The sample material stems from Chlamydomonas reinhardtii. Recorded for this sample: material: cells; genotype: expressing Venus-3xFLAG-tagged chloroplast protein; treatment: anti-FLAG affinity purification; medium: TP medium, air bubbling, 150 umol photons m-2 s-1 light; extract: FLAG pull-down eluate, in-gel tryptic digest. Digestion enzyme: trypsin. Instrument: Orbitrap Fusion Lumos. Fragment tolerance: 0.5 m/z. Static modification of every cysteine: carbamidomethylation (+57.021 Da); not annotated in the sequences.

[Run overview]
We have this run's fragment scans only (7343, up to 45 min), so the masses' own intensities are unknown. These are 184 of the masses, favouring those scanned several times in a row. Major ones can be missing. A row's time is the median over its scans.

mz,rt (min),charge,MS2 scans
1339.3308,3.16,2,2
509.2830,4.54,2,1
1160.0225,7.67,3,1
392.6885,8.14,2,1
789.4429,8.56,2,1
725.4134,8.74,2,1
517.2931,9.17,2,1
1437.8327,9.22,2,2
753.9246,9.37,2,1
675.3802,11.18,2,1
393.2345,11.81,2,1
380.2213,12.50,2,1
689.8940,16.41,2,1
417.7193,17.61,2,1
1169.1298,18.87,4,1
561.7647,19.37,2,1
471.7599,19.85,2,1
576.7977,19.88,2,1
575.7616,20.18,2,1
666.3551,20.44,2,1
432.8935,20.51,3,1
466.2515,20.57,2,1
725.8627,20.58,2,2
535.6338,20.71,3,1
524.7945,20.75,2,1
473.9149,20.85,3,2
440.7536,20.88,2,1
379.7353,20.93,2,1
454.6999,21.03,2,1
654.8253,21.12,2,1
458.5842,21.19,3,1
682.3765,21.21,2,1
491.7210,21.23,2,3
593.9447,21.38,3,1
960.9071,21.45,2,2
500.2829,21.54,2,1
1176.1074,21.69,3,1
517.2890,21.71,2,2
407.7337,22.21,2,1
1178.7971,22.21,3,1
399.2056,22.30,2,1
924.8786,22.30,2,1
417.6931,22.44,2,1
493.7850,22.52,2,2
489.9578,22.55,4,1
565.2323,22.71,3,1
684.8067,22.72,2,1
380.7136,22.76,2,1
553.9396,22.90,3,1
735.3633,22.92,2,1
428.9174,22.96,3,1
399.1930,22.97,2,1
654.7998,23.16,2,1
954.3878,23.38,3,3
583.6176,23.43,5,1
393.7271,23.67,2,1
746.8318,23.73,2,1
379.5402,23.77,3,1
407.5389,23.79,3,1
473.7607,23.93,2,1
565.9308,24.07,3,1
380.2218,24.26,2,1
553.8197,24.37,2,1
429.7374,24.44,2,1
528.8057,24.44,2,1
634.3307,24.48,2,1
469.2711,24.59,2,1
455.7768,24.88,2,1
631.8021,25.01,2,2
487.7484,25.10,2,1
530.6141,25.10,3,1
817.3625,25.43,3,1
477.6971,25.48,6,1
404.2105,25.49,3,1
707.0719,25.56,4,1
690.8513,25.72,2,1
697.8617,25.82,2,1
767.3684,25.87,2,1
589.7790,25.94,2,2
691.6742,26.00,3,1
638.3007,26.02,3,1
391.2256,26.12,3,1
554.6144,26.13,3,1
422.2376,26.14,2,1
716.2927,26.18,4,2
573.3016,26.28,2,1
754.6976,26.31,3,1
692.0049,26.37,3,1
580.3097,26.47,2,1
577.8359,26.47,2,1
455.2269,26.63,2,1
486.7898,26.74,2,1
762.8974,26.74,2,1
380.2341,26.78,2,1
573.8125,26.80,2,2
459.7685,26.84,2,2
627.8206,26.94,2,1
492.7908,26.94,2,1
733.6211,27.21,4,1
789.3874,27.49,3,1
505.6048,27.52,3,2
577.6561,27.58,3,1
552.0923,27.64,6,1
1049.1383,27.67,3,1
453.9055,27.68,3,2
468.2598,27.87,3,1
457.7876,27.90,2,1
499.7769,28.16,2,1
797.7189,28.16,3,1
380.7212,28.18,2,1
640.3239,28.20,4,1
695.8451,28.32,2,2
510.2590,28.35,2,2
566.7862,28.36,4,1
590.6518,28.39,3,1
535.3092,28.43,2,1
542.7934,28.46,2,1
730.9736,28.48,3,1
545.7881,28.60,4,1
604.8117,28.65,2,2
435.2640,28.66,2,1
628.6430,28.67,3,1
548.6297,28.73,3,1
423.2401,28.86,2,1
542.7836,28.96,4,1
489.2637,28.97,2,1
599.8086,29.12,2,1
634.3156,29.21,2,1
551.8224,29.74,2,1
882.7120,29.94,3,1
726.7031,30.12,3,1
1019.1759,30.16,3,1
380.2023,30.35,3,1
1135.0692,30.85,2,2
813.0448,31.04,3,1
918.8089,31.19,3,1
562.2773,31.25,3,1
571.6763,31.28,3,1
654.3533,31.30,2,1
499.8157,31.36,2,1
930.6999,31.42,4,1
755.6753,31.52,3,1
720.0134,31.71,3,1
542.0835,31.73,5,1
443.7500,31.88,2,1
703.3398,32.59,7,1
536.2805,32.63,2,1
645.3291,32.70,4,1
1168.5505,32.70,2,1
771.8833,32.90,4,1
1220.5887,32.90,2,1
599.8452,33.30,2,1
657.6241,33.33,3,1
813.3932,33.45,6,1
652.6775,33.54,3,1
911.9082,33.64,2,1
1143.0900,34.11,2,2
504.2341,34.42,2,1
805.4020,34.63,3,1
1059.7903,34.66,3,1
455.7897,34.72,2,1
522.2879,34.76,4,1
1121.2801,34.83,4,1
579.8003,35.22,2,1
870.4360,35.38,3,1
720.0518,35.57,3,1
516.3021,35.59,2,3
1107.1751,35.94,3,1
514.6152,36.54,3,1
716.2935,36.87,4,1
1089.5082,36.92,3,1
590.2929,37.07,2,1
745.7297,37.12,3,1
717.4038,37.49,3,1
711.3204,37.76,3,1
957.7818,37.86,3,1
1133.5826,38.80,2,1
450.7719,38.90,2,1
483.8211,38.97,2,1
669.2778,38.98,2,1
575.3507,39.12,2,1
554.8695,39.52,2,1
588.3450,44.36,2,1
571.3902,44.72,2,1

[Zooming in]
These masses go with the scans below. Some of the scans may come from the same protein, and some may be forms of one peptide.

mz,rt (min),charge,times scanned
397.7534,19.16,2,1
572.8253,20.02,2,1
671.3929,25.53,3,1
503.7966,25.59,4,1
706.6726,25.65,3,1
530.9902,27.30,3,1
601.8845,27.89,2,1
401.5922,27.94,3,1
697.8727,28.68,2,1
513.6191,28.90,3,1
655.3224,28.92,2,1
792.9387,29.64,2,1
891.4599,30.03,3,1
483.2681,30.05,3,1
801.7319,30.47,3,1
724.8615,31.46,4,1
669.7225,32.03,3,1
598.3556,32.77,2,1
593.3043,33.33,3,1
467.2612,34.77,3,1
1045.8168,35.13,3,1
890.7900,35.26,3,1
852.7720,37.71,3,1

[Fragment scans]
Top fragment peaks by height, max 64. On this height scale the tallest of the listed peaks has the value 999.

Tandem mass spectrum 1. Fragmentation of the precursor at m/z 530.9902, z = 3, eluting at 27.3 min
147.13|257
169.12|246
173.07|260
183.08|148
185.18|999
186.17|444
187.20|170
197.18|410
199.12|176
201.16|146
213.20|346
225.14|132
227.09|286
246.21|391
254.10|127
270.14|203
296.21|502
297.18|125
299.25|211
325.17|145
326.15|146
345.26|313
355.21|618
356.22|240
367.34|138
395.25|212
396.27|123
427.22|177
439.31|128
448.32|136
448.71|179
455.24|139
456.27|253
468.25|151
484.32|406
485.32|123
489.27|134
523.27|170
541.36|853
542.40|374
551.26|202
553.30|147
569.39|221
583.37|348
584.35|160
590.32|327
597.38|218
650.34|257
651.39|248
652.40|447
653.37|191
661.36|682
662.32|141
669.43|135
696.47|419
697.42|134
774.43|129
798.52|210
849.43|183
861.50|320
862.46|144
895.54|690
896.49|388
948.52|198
Assignments: y1 at 147.13 | a2 at 185.18 | b2 at 213.20 | y2 at 246.21 | b3 at 270.14 | y3 at 345.26 | y8(2+) at 448.32 | b5 at 455.24 | y5 at 541.36 | y5+i at 542.40 | b6 at 583.37 | b6+i at 584.35 | y11(2+) at 597.38 | y6-NH3 or y12-H2O(2+) at 652.40 | y12(2+) at 661.36 | y6 at 669.43 | b7 at 696.47 | b7+i at 697.42 | y7 at 798.52 | y8 at 895.54 | y8+i at 896.49
Sequences that fit:
  VLGKGQLPEQPVVVK, 99%

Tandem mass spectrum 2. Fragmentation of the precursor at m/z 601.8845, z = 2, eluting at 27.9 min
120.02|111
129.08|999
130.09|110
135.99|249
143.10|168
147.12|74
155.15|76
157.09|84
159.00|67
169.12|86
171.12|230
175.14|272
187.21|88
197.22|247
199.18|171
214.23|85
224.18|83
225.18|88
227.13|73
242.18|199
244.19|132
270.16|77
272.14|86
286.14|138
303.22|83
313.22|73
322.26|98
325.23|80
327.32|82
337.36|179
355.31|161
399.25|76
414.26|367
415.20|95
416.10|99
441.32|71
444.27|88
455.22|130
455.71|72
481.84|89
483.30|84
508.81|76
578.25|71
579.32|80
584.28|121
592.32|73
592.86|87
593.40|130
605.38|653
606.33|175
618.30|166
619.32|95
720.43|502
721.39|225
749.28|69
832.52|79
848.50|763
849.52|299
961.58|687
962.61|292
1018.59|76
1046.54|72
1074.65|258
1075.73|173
Assignments: F immonium at 120.02 | y1-H2O at 157.09 | y1 at 175.14 | a2 at 214.23 | b2-H2O at 224.18 | b2-NH3 at 225.18 | b2 at 242.18 | y5(2+) at 303.22 | y2 at 322.26 | a3 at 327.32 | b3-H2O at 337.36 | b3 at 355.31 | b8(2+) at 441.32 | b4 at 483.30 | precursor-H2O(2+) at 592.86 | y5 at 605.38 | y5+i at 606.33 | y6 at 720.43 | y6+i at 721.39 | y7 at 848.50 | y7+i at 849.52 | y8 at 961.58 | y8+i at 962.61 | y9 at 1074.65 | y9+i at 1075.73
Sequences that fit:
  KLIKDGLIFR, 99%

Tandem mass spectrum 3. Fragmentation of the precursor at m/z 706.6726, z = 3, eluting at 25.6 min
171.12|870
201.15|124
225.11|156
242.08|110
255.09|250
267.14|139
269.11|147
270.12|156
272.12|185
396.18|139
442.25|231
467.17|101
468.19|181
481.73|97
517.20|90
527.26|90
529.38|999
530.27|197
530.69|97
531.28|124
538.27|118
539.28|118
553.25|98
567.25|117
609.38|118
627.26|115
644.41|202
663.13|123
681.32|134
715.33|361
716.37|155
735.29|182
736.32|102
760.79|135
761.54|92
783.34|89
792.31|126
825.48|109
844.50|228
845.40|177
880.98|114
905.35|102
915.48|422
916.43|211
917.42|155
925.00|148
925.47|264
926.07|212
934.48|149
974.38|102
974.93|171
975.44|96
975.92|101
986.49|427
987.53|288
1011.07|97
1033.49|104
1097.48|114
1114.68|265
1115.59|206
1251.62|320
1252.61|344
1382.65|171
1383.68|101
Assignments: b2 at 171.12 | b3 at 270.12 | y2 at 272.12 | y4 at 442.25 | y5 at 529.38 | y5+i at 530.27 | b10(2+) at 567.25 | y6 at 644.41 | y7 at 715.33 | y7+i at 716.37 | y8 at 844.50 | y9 at 915.48 | y9+i at 916.43 | y17(2+) at 925.00 | y18(2+) at 974.93 | y10 at 986.49 | y10+i at 987.53 | y11-NH3 at 1097.48 | y11 at 1114.68 | y11+i at 1115.59 | y12 at 1251.62 | y13 at 1382.65 | y13+i at 1383.68
Sequences that fit:
  VAVAEEHMHQAAEADSGLPR, 99%

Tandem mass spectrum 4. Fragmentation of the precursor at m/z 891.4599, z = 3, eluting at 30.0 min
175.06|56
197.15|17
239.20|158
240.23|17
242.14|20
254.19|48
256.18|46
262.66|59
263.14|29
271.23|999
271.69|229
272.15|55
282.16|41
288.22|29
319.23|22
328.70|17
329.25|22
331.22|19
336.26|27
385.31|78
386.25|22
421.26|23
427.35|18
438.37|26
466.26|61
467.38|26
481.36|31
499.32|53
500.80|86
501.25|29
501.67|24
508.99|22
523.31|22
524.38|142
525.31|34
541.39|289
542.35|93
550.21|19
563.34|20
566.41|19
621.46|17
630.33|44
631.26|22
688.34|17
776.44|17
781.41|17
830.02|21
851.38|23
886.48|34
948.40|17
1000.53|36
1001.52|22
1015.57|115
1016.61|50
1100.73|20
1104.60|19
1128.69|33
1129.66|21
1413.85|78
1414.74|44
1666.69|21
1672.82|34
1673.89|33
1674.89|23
Assignments: y1 at 175.06 | b2-NH3 at 239.20 | b2 at 256.18 | y4(2+) or y2-NH3 at 271.23 | b5(2+) at 282.16 | y2 at 288.22 | b3-NH3 at 336.26 | a4 at 438.37 | b4 at 466.26 | b4+i at 467.38 | y9(2+) at 500.80 | y4-H2O at 523.31 | y4-NH3 at 524.38 | y4-NH3+i at 525.31 | y4 at 541.39 | y4+i at 542.35 | b5 at 563.34 | y12(2+) at 630.33 | b8 at 886.48 | y9 at 1000.53 | y9+i at 1001.52 | b9 at 1015.57 | b9+i at 1016.61 | a10 at 1100.73 | b10 at 1128.69 | b10+i at 1129.66 | b13 at 1413.85 | b13+i at 1414.74 | b16 at 1672.82 | b16+i at 1673.89
Sequences that fit:
  VRPLPPPEELLGDGSDGTADDPRIR, 99%

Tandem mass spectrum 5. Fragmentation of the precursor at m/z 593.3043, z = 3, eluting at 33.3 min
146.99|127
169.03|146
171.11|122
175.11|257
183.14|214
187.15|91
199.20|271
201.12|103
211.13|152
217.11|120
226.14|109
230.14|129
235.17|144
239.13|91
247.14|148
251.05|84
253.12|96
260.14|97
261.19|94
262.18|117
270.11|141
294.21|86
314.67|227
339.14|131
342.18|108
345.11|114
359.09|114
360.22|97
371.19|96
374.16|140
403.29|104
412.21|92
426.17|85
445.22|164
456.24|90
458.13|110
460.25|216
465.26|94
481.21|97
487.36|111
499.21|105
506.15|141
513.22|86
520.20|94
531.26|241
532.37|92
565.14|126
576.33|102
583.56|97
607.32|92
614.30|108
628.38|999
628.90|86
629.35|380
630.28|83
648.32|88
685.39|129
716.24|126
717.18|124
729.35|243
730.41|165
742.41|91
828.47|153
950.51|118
Assignments: y1 at 175.11 | b2 at 247.14 | y3-NH3 at 342.18 | y4 at 460.25 | b4 at 506.15 | y5 at 531.26 | y5+i at 532.37 | y6 at 628.38 | b6 at 716.24 | y7 at 729.35 | y8 at 828.47
Sequences that fit:
  MDMQPIYAVTPATLAR, 99%

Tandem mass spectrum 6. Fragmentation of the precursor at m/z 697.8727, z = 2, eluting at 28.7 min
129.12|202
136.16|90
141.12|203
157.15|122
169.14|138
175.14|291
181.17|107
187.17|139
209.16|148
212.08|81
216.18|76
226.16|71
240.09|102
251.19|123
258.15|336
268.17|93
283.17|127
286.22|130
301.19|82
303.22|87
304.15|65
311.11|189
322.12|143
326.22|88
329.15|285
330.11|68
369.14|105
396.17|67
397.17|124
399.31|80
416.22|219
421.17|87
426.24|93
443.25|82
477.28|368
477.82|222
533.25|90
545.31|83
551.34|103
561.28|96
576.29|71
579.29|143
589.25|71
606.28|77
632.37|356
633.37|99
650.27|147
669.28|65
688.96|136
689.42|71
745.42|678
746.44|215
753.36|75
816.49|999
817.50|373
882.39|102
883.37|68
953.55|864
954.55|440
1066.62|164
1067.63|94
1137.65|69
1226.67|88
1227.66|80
Assignments: y1-H2O at 157.15 | b2-H2O at 169.14 | y1 at 175.14 | b2 at 187.17 | b3-H2O at 240.09 | b3 at 258.15 | y2-NH3 at 286.22 | a4 at 301.19 | y2 at 303.22 | b4-H2O at 311.11 | b4 at 329.15 | y3-NH3 at 399.31 | y3 at 416.22 | y8(2+) at 477.28 | y4 at 545.31 | a6 at 551.34 | b6-H2O at 561.28 | b6 at 579.29 | y5 at 632.37 | y5+i at 633.37 | b7 at 650.27 | precursor-H2O(2+) at 688.96 | y6 at 745.42 | y6+i at 746.44 | y7 at 816.49 | y7+i at 817.50 | y8 at 953.55 | y8+i at 954.55 | y9 at 1066.62 | y9+i at 1067.63 | y10 at 1137.65
Sequences that fit:
  EGAALHALSELQR, 99%

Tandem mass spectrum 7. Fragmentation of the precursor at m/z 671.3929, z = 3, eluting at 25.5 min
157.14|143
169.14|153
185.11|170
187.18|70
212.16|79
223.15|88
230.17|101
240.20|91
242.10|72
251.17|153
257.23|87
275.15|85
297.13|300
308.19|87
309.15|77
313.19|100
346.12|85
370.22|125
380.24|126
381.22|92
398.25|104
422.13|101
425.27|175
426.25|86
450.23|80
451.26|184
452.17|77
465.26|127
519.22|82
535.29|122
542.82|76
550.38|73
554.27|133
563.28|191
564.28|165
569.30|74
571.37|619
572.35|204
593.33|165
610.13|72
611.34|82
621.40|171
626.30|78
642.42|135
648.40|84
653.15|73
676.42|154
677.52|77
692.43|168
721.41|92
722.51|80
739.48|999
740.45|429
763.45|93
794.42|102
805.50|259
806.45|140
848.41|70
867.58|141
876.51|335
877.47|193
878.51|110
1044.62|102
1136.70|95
Assignments: a2 at 157.14 | b2 at 185.11 | y2-H2O at 257.23 | y2 at 275.15 | b4 at 313.19 | y7(2+) at 370.22 | a5 at 398.25 | b6 at 563.28 | y11(2+) at 569.30 | y5 at 571.37 | y5+i at 572.35 | y18(3+) at 610.13 | y6 at 642.42 | a7 at 648.40 | b7 at 676.42 | b7+i at 677.52 | b15(2+) or y7-H2O at 721.41 | y7 at 739.48 | y7+i at 740.45 | y15(2+) at 794.42 | b8 or b17(2+) at 805.50 | y8 at 867.58 | b9 at 876.51 | b9+i at 877.47 | b11 at 1044.62 | y11 at 1136.70
Sequences that fit:
  LAAGLHLEAPATKPAPAQKK, 99%

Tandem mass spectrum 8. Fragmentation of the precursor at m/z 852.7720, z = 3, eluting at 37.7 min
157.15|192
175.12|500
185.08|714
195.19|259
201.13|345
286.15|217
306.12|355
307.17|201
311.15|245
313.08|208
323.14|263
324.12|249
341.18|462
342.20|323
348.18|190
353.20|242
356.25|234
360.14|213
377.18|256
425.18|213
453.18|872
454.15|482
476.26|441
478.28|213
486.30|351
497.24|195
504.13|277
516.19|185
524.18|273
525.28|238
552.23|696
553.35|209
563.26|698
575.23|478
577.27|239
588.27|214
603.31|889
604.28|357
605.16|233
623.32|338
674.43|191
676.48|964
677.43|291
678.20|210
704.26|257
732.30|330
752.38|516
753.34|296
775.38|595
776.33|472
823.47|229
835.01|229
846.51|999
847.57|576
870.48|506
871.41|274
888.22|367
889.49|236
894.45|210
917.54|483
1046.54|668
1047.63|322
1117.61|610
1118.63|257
Assignments: a2 at 157.15 | y1 at 175.12 | b2 at 185.08 | b3 at 286.15 | y2 at 306.12 | y3-NH3 at 360.14 | y3 at 377.18 | y4 at 476.26 | b6 at 497.24 | y5 at 563.26 | y6 at 676.48 | y6+i at 677.43 | y7 at 775.38 | y16(2+) at 835.01 | y8 at 846.51 | y8+i at 847.57 | y9 at 917.54 | y10 at 1046.54 | y10+i at 1047.63 | y11 at 1117.61 | y11+i at 1118.63
Sequences that fit:
  ALTPGGEYVPPEEVAEAAVLSVAMR, 99%

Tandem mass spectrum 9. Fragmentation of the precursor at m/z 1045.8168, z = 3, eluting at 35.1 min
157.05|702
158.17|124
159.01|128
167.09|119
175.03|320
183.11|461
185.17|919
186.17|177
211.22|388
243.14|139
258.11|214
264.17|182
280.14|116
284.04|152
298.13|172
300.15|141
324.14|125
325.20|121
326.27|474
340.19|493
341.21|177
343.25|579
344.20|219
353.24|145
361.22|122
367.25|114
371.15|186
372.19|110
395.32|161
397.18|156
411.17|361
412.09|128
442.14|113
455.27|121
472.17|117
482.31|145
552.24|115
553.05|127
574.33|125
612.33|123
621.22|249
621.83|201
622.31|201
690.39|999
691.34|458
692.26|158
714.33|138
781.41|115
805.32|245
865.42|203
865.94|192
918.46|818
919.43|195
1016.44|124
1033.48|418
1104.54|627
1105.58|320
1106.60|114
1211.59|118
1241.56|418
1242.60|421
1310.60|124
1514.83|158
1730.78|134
Assignments: a2 or y1-H2O at 157.05 | W immonium at 159.01 | b2-H2O at 167.09 | y1 at 175.03 | b2 at 185.17 | y3 at 343.25 | b4-H2O at 353.24 | b4 at 371.15 | y4-NH3 at 455.27 | y4 at 472.17 | y10(2+) at 553.05 | y11(2+) at 621.22 | y6 at 690.39 | y6+i at 691.34 | y12(2+) at 714.33 | y7 at 805.32 | y16(2+) at 865.42 | y8 at 918.46 | y8+i at 919.43 | b19(2+) or y9-NH3 at 1016.44 | y9 at 1033.48 | y10 at 1104.54 | y10+i at 1105.58 | y11 at 1241.56 | y22(2+) at 1242.60 | y13 at 1514.83
Sequences that fit:
  IAADPSPLEAYYDAGSSWHADLDAFEPAR, 99%

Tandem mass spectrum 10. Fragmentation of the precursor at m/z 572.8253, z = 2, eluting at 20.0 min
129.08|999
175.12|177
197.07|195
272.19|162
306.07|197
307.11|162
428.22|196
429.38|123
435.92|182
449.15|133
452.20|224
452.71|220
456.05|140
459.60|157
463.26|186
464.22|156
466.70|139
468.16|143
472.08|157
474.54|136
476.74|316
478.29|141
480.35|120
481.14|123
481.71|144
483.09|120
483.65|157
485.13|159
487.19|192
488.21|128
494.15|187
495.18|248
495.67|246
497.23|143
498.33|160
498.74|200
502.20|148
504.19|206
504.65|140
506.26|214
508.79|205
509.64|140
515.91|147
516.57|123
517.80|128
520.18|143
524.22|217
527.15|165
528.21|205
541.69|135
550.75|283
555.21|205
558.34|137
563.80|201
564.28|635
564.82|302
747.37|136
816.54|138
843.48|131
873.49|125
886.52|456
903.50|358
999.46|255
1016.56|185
Assignments: y1 at 175.12 | y2 at 272.19 | y3 at 428.22 | y8(2+) at 452.20 | b5 at 487.19 | y9(2+) at 508.79 | precursor-H2O(2+) at 563.80 | y7 at 816.54 | b8 at 873.49 | y8 at 903.50 | y9-NH3 at 999.46 | y9 at 1016.56
Sequences that fit:
  KLSGTTERPR, 99%

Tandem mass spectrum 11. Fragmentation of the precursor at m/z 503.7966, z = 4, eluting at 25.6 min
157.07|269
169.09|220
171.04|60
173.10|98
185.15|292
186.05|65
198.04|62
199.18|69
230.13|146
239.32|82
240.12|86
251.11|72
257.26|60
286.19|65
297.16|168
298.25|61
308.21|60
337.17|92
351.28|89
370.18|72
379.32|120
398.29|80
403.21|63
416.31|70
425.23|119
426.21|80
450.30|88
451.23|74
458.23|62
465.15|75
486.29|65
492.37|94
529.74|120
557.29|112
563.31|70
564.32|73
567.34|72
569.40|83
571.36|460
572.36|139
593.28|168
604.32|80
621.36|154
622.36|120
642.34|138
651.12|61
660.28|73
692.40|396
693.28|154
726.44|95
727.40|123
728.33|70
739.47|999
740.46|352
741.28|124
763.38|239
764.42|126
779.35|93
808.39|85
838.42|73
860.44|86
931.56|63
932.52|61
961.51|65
Same neutral mass as scan 7, at another charge and at about the same time. Recurring here: scan 7's b2, b6, y5, y6 and y7.
Assignments: a2 or b4(2+) at 157.07 | b2 at 185.15 | y2-H2O at 257.26 | y5(2+) at 286.19 | a5 at 398.29 | b6 at 563.31 | y5 at 571.36 | y5+i at 572.36 | y12(2+) or y18-H2O(3+) at 604.32 | y6 at 642.34 | y7 at 739.47 | y7+i at 740.46 | b18-H2O(2+) at 860.44
Sequences that fit:
  LAAGLHLEAPATKPAPAQKK, 99%

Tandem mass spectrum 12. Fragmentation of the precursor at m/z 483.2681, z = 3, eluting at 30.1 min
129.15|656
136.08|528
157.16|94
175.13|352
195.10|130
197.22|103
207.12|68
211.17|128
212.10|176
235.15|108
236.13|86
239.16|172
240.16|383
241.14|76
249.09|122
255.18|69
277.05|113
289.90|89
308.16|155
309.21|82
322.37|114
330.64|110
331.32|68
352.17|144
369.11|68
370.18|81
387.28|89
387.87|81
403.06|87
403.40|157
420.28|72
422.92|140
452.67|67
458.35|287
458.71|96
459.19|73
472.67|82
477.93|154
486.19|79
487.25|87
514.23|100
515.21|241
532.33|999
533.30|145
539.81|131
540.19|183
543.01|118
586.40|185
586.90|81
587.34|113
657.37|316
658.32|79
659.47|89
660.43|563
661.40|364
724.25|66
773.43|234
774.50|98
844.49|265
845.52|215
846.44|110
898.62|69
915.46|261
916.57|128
Assignments: b2(2+) at 129.15 | Y immonium at 136.08 | y1-H2O at 157.16 | y1 at 175.13 | b2-H2O at 239.16 | b2-NH3 at 240.16 | b3-H2O at 352.17 | b3 at 370.18 | y6(2+) at 387.28 | y7(2+) at 422.92 | y8(2+) at 458.35 | y4-H2O or b9-H2O(2+) at 514.23 | y4 at 532.33 | y9(2+) at 539.81 | b6-H2O at 657.37 | y5 at 660.43 | y6 at 773.43 | y6+i at 774.50 | y7 at 844.49 | y8 at 915.46
Sequences that fit:
  QQLYAALKELDR, 99%

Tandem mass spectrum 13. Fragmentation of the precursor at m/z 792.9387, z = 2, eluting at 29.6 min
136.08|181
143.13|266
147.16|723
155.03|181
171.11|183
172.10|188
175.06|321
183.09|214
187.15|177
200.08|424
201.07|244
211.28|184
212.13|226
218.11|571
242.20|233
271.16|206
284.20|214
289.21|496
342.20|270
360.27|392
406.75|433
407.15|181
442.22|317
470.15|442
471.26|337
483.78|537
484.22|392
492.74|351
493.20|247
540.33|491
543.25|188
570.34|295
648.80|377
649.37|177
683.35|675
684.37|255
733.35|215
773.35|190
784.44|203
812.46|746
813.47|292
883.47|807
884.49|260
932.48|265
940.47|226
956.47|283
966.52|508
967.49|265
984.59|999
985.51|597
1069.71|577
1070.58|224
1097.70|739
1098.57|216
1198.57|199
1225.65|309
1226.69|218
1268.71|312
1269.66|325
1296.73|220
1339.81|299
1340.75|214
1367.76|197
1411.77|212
Assignments: y1 at 147.16 | a2 or y2-H2O at 200.08 | b2-NH3 at 211.28 | y2 at 218.11 | y3-H2O or a3 at 271.16 | y3 at 289.21 | y4-H2O at 342.20 | y4 at 360.27 | b8(2+) at 406.75 | b9(2+) at 442.22 | b10(2+) at 492.74 | b6 at 570.34 | b7 at 683.35 | b7+i at 684.37 | y8 at 773.35 | b8 at 812.46 | b8+i at 813.47 | b9 at 883.47 | b10-H2O at 966.52 | b10 at 984.59 | b10+i at 985.51 | b11 at 1097.70 | b11+i at 1098.57 | b12 at 1225.65 | b12+i at 1226.69 | b13 at 1296.73 | y14-H2O or a14 at 1339.81 | b14 at 1367.76
Sequences that fit:
  ARAEAALEATLQAAAK, 99%

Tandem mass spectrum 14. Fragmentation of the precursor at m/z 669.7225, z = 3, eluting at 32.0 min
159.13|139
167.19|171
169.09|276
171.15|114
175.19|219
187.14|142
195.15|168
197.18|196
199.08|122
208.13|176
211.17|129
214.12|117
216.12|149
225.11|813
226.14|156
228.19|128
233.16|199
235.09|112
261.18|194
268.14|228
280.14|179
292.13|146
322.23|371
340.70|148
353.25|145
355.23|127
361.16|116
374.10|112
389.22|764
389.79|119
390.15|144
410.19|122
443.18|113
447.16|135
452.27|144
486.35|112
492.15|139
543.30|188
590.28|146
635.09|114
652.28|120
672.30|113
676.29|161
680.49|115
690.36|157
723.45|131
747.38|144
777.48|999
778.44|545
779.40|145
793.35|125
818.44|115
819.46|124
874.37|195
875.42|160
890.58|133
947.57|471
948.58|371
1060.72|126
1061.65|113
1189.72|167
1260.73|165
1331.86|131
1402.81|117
Assignments: y1 at 175.19 | b4(2+) or a2 at 197.18 | b2 at 225.11 | b3 at 322.23 | y6(2+) at 340.70 | y7(2+) at 389.22 | b5 at 492.15 | y5 at 543.30 | b7 at 676.29 | y6 at 680.49 | b8 at 747.38 | y7 at 777.48 | y7+i at 778.44 | b9 at 818.44 | y8 at 890.58 | y9 at 947.57 | y10 at 1060.72 | y11 at 1189.72 | y12 at 1260.73 | y13 at 1331.86 | y14 at 1402.81
Sequences that fit:
  SHPAVLAAAELGLPHAALLR, 99%

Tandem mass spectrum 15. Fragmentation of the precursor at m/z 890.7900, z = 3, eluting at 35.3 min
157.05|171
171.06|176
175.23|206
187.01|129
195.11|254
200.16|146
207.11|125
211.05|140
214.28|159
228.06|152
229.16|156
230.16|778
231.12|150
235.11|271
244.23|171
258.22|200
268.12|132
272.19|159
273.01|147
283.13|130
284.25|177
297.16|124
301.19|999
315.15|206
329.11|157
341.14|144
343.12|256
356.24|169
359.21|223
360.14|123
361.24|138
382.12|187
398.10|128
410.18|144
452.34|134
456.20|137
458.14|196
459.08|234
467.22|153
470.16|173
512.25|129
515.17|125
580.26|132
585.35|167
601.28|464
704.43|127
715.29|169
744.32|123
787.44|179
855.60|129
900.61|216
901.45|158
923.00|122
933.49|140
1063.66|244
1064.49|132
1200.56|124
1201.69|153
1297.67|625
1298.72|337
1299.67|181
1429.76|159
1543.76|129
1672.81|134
Assignments: y1-H2O at 157.05 | y1 at 175.23 | b2 at 230.16 | b3-H2O at 283.13 | b3-NH3 at 284.25 | b3 at 301.19 | y3 at 359.21 | b5-NH3 or y4-H2O at 470.16 | y5 at 601.28 | y7 at 787.44 | y8 at 900.61 | y8+i at 901.45 | b19-H2O(2+) at 933.49 | y9 at 1063.66 | y9+i at 1064.49 | y10 at 1200.56 | y11 at 1297.67 | y11+i at 1298.72 | y13 at 1543.76
Sequences that fit:
  TQAVSGLGLTAGADMPHYLADLEAIR, 99%

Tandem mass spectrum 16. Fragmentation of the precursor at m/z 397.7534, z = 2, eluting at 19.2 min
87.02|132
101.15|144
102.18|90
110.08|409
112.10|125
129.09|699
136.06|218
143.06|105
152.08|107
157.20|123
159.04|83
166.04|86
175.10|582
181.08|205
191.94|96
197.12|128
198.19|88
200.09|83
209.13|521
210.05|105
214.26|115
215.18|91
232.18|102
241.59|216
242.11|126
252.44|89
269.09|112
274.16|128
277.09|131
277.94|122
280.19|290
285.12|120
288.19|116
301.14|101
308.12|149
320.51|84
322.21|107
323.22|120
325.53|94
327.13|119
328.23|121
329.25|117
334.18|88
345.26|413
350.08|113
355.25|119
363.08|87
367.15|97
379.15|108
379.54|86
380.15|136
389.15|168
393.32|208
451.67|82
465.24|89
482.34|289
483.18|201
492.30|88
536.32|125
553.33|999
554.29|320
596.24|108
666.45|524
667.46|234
Assignments: a1 at 101.15 | H immonium at 110.08 | y1 at 175.10 | a2 at 214.26 | b2 at 242.11 | y2 at 274.16 | y3-NH3 at 328.23 | y3 at 345.26 | y4-NH3 at 465.24 | y4 at 482.34 | y5-NH3 at 536.32 | y5 at 553.33 | y5+i at 554.29 | y6 at 666.45 | y6+i at 667.46
Sequences that fit:
  KLAHAVR, 99%

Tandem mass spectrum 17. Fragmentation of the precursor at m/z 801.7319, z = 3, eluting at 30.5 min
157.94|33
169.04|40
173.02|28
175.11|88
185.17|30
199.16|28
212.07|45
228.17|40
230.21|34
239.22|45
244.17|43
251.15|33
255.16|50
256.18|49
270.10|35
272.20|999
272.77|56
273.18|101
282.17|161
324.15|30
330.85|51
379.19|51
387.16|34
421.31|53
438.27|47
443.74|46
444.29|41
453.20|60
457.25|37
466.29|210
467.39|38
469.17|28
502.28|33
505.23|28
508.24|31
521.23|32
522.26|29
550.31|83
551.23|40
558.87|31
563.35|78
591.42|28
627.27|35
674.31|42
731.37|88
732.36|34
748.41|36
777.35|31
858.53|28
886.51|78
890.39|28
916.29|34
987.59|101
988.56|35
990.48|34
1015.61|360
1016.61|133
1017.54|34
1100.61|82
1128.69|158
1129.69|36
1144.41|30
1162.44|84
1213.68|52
Relative to scan 4, this peptide measures about 269.18 Da lighter. Shared peaks include scan 4's b4, b5, b5(2+), b8, b9, b10 and y1. Shifted by that mass: scan 4's y4 to 272.20 (y2 here), y9 to 731.37 (y7 here).
Assignments: y1 at 175.11 | a2 at 228.17 | b2-NH3 at 239.22 | y2-NH3 at 255.16 | y2 at 272.20 | b5(2+) at 282.17 | y3 at 387.16 | a4 at 438.27 | b8(2+) at 443.74 | b4 at 466.29 | y4 at 502.28 | b9(2+) at 508.24 | b5 at 563.35 | y6 at 674.31 | y7 at 731.37 | y7+i at 732.36 | a8 at 858.53 | b8 at 886.51 | a9 at 987.59 | y10 at 990.48 | b9 at 1015.61 | b9+i at 1016.61 | a10 at 1100.61 | b10 at 1128.69 | b10+i at 1129.69 | y12 at 1162.44
Sequences that fit:
  VRPLPPPEELLGDGSDGTADDPR, 99%

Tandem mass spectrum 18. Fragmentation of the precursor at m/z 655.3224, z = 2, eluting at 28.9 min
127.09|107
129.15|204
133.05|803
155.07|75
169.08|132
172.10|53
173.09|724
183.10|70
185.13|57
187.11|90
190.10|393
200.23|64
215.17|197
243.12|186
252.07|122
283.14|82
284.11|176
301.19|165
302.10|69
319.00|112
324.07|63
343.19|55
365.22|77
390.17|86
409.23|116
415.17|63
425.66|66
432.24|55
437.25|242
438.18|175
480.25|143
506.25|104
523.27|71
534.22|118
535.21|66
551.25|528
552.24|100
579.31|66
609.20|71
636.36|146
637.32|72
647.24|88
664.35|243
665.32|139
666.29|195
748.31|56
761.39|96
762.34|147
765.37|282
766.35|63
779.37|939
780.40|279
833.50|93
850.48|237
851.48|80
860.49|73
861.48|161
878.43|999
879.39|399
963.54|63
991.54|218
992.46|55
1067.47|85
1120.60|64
Assignments: no ion series assigned
Sequences that fit: unidentified

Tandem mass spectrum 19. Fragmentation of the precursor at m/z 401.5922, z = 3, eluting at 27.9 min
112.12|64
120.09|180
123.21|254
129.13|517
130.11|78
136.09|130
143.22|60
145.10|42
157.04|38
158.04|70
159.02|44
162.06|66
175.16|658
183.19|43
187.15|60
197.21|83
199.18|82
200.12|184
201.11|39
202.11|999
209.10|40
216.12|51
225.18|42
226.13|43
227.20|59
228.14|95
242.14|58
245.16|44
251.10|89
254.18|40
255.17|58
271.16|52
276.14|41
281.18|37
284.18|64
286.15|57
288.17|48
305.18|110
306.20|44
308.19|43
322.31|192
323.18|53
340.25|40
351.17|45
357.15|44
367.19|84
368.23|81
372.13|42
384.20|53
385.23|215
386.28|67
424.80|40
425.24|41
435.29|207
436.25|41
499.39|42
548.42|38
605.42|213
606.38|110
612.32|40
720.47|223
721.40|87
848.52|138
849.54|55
Same neutral mass as scan 2, in a different charge state and at about the same time. The peaks in common include that scan's y1, y2, y5, y6 and y7.
Assignments: F immonium at 120.09 | y1 at 175.16 | b2-NH3 at 225.18 | y2-NH3 at 305.18 | y2 at 322.31 | b7(2+) at 385.23 | y7(2+) at 424.80 | y3 at 435.29 | y3+i at 436.25 | y4 at 548.42 | y5 at 605.42 | y5+i at 606.38 | y6 at 720.47 | y6+i at 721.40 | y7 at 848.52 | y7+i at 849.54
Sequences that fit:
  KLIKDGLIFR, 99%

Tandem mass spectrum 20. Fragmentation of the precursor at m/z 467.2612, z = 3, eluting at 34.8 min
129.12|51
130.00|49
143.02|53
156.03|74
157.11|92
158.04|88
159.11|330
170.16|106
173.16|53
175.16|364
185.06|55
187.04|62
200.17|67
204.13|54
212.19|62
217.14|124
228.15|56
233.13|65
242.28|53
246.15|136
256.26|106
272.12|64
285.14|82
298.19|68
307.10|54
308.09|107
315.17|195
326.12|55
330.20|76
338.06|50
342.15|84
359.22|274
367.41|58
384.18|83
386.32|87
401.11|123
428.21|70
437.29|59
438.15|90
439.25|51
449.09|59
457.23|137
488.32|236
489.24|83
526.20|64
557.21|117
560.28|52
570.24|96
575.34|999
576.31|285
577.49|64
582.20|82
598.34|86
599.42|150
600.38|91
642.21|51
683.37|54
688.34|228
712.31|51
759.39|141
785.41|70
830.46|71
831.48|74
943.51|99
Assignments: b2 at 143.02 | y1-H2O at 157.11 | W immonium at 159.11 | y1 at 175.16 | y2-H2O at 228.15 | y2 at 246.15 | y3 at 359.22 | b4 at 457.23 | y4 at 488.32 | y4+i at 489.24 | y5-H2O at 557.21 | b5 at 570.24 | y5 at 575.34 | y5+i at 576.31 | y6 at 688.34 | b7 at 712.31 | y7 at 759.39 | y8 at 830.46 | y9 at 943.51
Sequences that fit:
  AAWQLAAISELAR, 99%

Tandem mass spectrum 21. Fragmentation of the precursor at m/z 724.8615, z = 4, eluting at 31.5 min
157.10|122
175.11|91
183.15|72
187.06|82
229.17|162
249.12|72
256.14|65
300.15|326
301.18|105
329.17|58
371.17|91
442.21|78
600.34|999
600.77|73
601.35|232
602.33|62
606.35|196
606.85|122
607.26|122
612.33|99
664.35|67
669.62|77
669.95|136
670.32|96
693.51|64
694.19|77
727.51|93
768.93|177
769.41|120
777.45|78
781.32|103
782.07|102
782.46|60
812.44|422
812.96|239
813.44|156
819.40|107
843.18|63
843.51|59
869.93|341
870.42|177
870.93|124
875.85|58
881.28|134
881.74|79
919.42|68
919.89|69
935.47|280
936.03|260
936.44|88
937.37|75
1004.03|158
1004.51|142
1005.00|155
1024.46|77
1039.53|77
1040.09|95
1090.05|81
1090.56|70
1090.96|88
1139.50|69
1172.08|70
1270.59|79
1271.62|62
Assignments: y1-H2O at 157.10 | y1 at 175.11 | b3 at 256.14 | b4 at 371.17 | b5 at 442.21 | y6 at 600.34 | y12(2+) at 606.35 | y19(3+) at 669.95 | y20(3+) at 693.51 | y15(2+) at 768.93 | y8 at 812.44 | b8 at 819.40 | b16(2+) at 843.51 | y17(2+) at 869.93 | y25(3+) at 881.28 | y18(2+) at 935.47 | y19(2+) at 1004.03 | y20(2+) at 1039.53 | y21(2+) at 1090.05
Sequences that fit:
  AALDALYTAHMDSPLDAATRPDPAAVSR, 99%

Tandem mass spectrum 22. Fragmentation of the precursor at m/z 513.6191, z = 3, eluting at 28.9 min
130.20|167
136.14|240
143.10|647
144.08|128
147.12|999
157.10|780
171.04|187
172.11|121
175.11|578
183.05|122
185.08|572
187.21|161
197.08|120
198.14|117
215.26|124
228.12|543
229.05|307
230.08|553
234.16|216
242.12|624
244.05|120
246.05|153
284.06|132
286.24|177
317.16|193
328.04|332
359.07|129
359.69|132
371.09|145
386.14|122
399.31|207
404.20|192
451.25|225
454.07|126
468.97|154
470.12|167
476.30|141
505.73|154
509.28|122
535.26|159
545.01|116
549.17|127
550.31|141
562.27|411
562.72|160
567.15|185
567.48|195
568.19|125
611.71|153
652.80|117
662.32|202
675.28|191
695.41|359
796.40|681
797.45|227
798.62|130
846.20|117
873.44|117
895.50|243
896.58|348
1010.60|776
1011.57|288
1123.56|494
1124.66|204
Assignments: Y immonium at 136.14 | y1 at 147.12 | b2-H2O at 157.10 | b2 at 175.11 | b3-H2O at 228.12 | y2 at 234.16 | b3 at 246.05 | b4 at 317.16 | y4 at 404.20 | y9(2+) at 505.73 | y5-NH3 at 550.31 | y10(2+) at 562.27 | y11(2+) at 611.71 | y6 at 695.41 | y7 at 796.40 | y7+i at 797.45 | y8 at 895.50 | y9 at 1010.60 | y9+i at 1011.57 | y10 at 1123.56 | y10+i at 1124.66
Sequences that fit:
  SSAAVIDVTKYGISK, 99%

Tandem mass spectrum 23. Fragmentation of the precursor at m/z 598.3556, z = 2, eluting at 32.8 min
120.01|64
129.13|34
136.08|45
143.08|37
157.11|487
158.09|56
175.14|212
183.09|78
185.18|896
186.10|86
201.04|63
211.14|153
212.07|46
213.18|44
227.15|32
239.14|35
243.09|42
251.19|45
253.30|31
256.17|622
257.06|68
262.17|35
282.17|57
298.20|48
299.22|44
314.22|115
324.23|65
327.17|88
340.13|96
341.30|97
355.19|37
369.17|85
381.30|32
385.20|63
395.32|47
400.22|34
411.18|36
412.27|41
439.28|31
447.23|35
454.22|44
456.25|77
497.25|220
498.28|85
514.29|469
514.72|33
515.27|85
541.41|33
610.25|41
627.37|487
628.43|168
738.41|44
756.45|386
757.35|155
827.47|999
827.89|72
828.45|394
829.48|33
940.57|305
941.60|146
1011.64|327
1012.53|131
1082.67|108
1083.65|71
Assignments: a2 at 157.11 | y1 at 175.14 | b2 at 185.18 | b3 at 256.17 | y5(2+) at 314.22 | a4 at 341.30 | b4 at 369.17 | y3-NH3 at 400.22 | a5 at 412.27 | y4-NH3 at 497.25 | y4-NH3+i at 498.28 | y4 at 514.29 | y5 at 627.37 | y5+i at 628.43 | y6-H2O at 738.41 | y6 at 756.45 | y6+i at 757.35 | y7 at 827.47 | y8 at 940.57 | y8+i at 941.60 | y9 at 1011.64 | y9+i at 1012.53 | y10 at 1082.67 | y10+i at 1083.65
Sequences that fit:
  LAALAELPLER, 99%

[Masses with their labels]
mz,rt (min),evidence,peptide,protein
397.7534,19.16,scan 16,KLAHAVR,SAP domain-containing protein (A0A0M5MUP5)
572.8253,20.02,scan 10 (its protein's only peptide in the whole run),KLSGTTERPR,Large ribosomal subunit protein uL18c (A8HNJ8) (rests on one peptide)
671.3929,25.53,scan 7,LAAGLHLEAPATKPAPAQKK,Ribosomal protein L19 (A8IA18)
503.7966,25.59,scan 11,LAAGLHLEAPATKPAPAQKK,Ribosomal protein L19 (A8IA18)
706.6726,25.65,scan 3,VAVAEEHMHQAAEADSGLPR,SAP domain-containing protein (A0A0M5MUP5)
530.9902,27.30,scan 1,VLGKGQLPEQPVVVK,Large ribosomal subunit protein uL15/eL18 domain-containing protein (A8I2T0)
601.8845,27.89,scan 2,KLIKDGLIFR,Ribosomal protein L19 (A8IA18)
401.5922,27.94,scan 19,KLIKDGLIFR,Ribosomal protein L19 (A8IA18)
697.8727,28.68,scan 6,EGAALHALSELQR,SAP domain-containing protein (A0A0M5MUP5)
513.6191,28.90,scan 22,SSAAVIDVTKYGISK,Large ribosomal subunit protein uL15/eL18 domain-containing protein (A8I2T0)
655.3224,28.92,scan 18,not assigned,-
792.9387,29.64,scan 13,ARAEAALEATLQAAAK,SAP domain-containing protein (A0A0M5MUP5)
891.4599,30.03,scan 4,VRPLPPPEELLGDGSDGTADDPRIR,SAP domain-containing protein (A0A0M5MUP5)
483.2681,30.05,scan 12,QQLYAALKELDR,SAP domain-containing protein (A0A0M5MUP5)
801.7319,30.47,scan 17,VRPLPPPEELLGDGSDGTADDPR,SAP domain-containing protein (A0A0M5MUP5)
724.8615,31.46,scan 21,AALDALYTAHMDSPLDAATRPDPAAVSR,SAP domain-containing protein (A0A0M5MUP5)
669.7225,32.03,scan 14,SHPAVLAAAELGLPHAALLR,SAP domain-containing protein (A0A0M5MUP5)
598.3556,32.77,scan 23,LAALAELPLER,SAP domain-containing protein (A0A0M5MUP5)
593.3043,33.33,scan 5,MDMQPIYAVTPATLAR,SAP domain-containing protein (A0A0M5MUP5)
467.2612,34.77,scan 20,AAWQLAAISELAR,SAP domain-containing protein (A0A0M5MUP5)
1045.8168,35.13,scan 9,IAADPSPLEAYYDAGSSWHADLDAFEPAR,SAP domain-containing protein (A0A0M5MUP5)
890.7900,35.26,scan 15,TQAVSGLGLTAGADMPHYLADLEAIR,SAP domain-containing protein (A0A0M5MUP5)
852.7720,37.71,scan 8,ALTPGGEYVPPEEVAEAAVLSVAMR,SAP domain-containing protein (A0A0M5MUP5)

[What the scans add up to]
- Scans 1 and 22: 2 peptides of Large ribosomal subunit protein uL15/eL18 domain-containing protein (CHLRE_02g115200v5, A8I2T0). These scans cover residues 95-124 of its 147 residues.
- Scans 2, 7, 11 and 19: 2 peptides of Ribosomal protein L19 (CHLRE_02g075700v5, A8IA18). These scans cover residues 43-52 and 181-200 of its 200 residues.
- Scans 3, 4, 5, 6, 8, 9, 12, 13, 14, 15, 16, 17, 20, 21 and 23: 15 peptides of SAP domain-containing protein (CHLRE_15g635650v5, A0A0M5MUP5). These scans cover residues 334-345, 362-377, 587-597, 648-675, 1168-1174, 1239-1267, 1295-1314, 1332-1356, 1438-1457, 1521-1558, 2077-2102, 2114-2129 and 2146-2158 of its 2794 residues.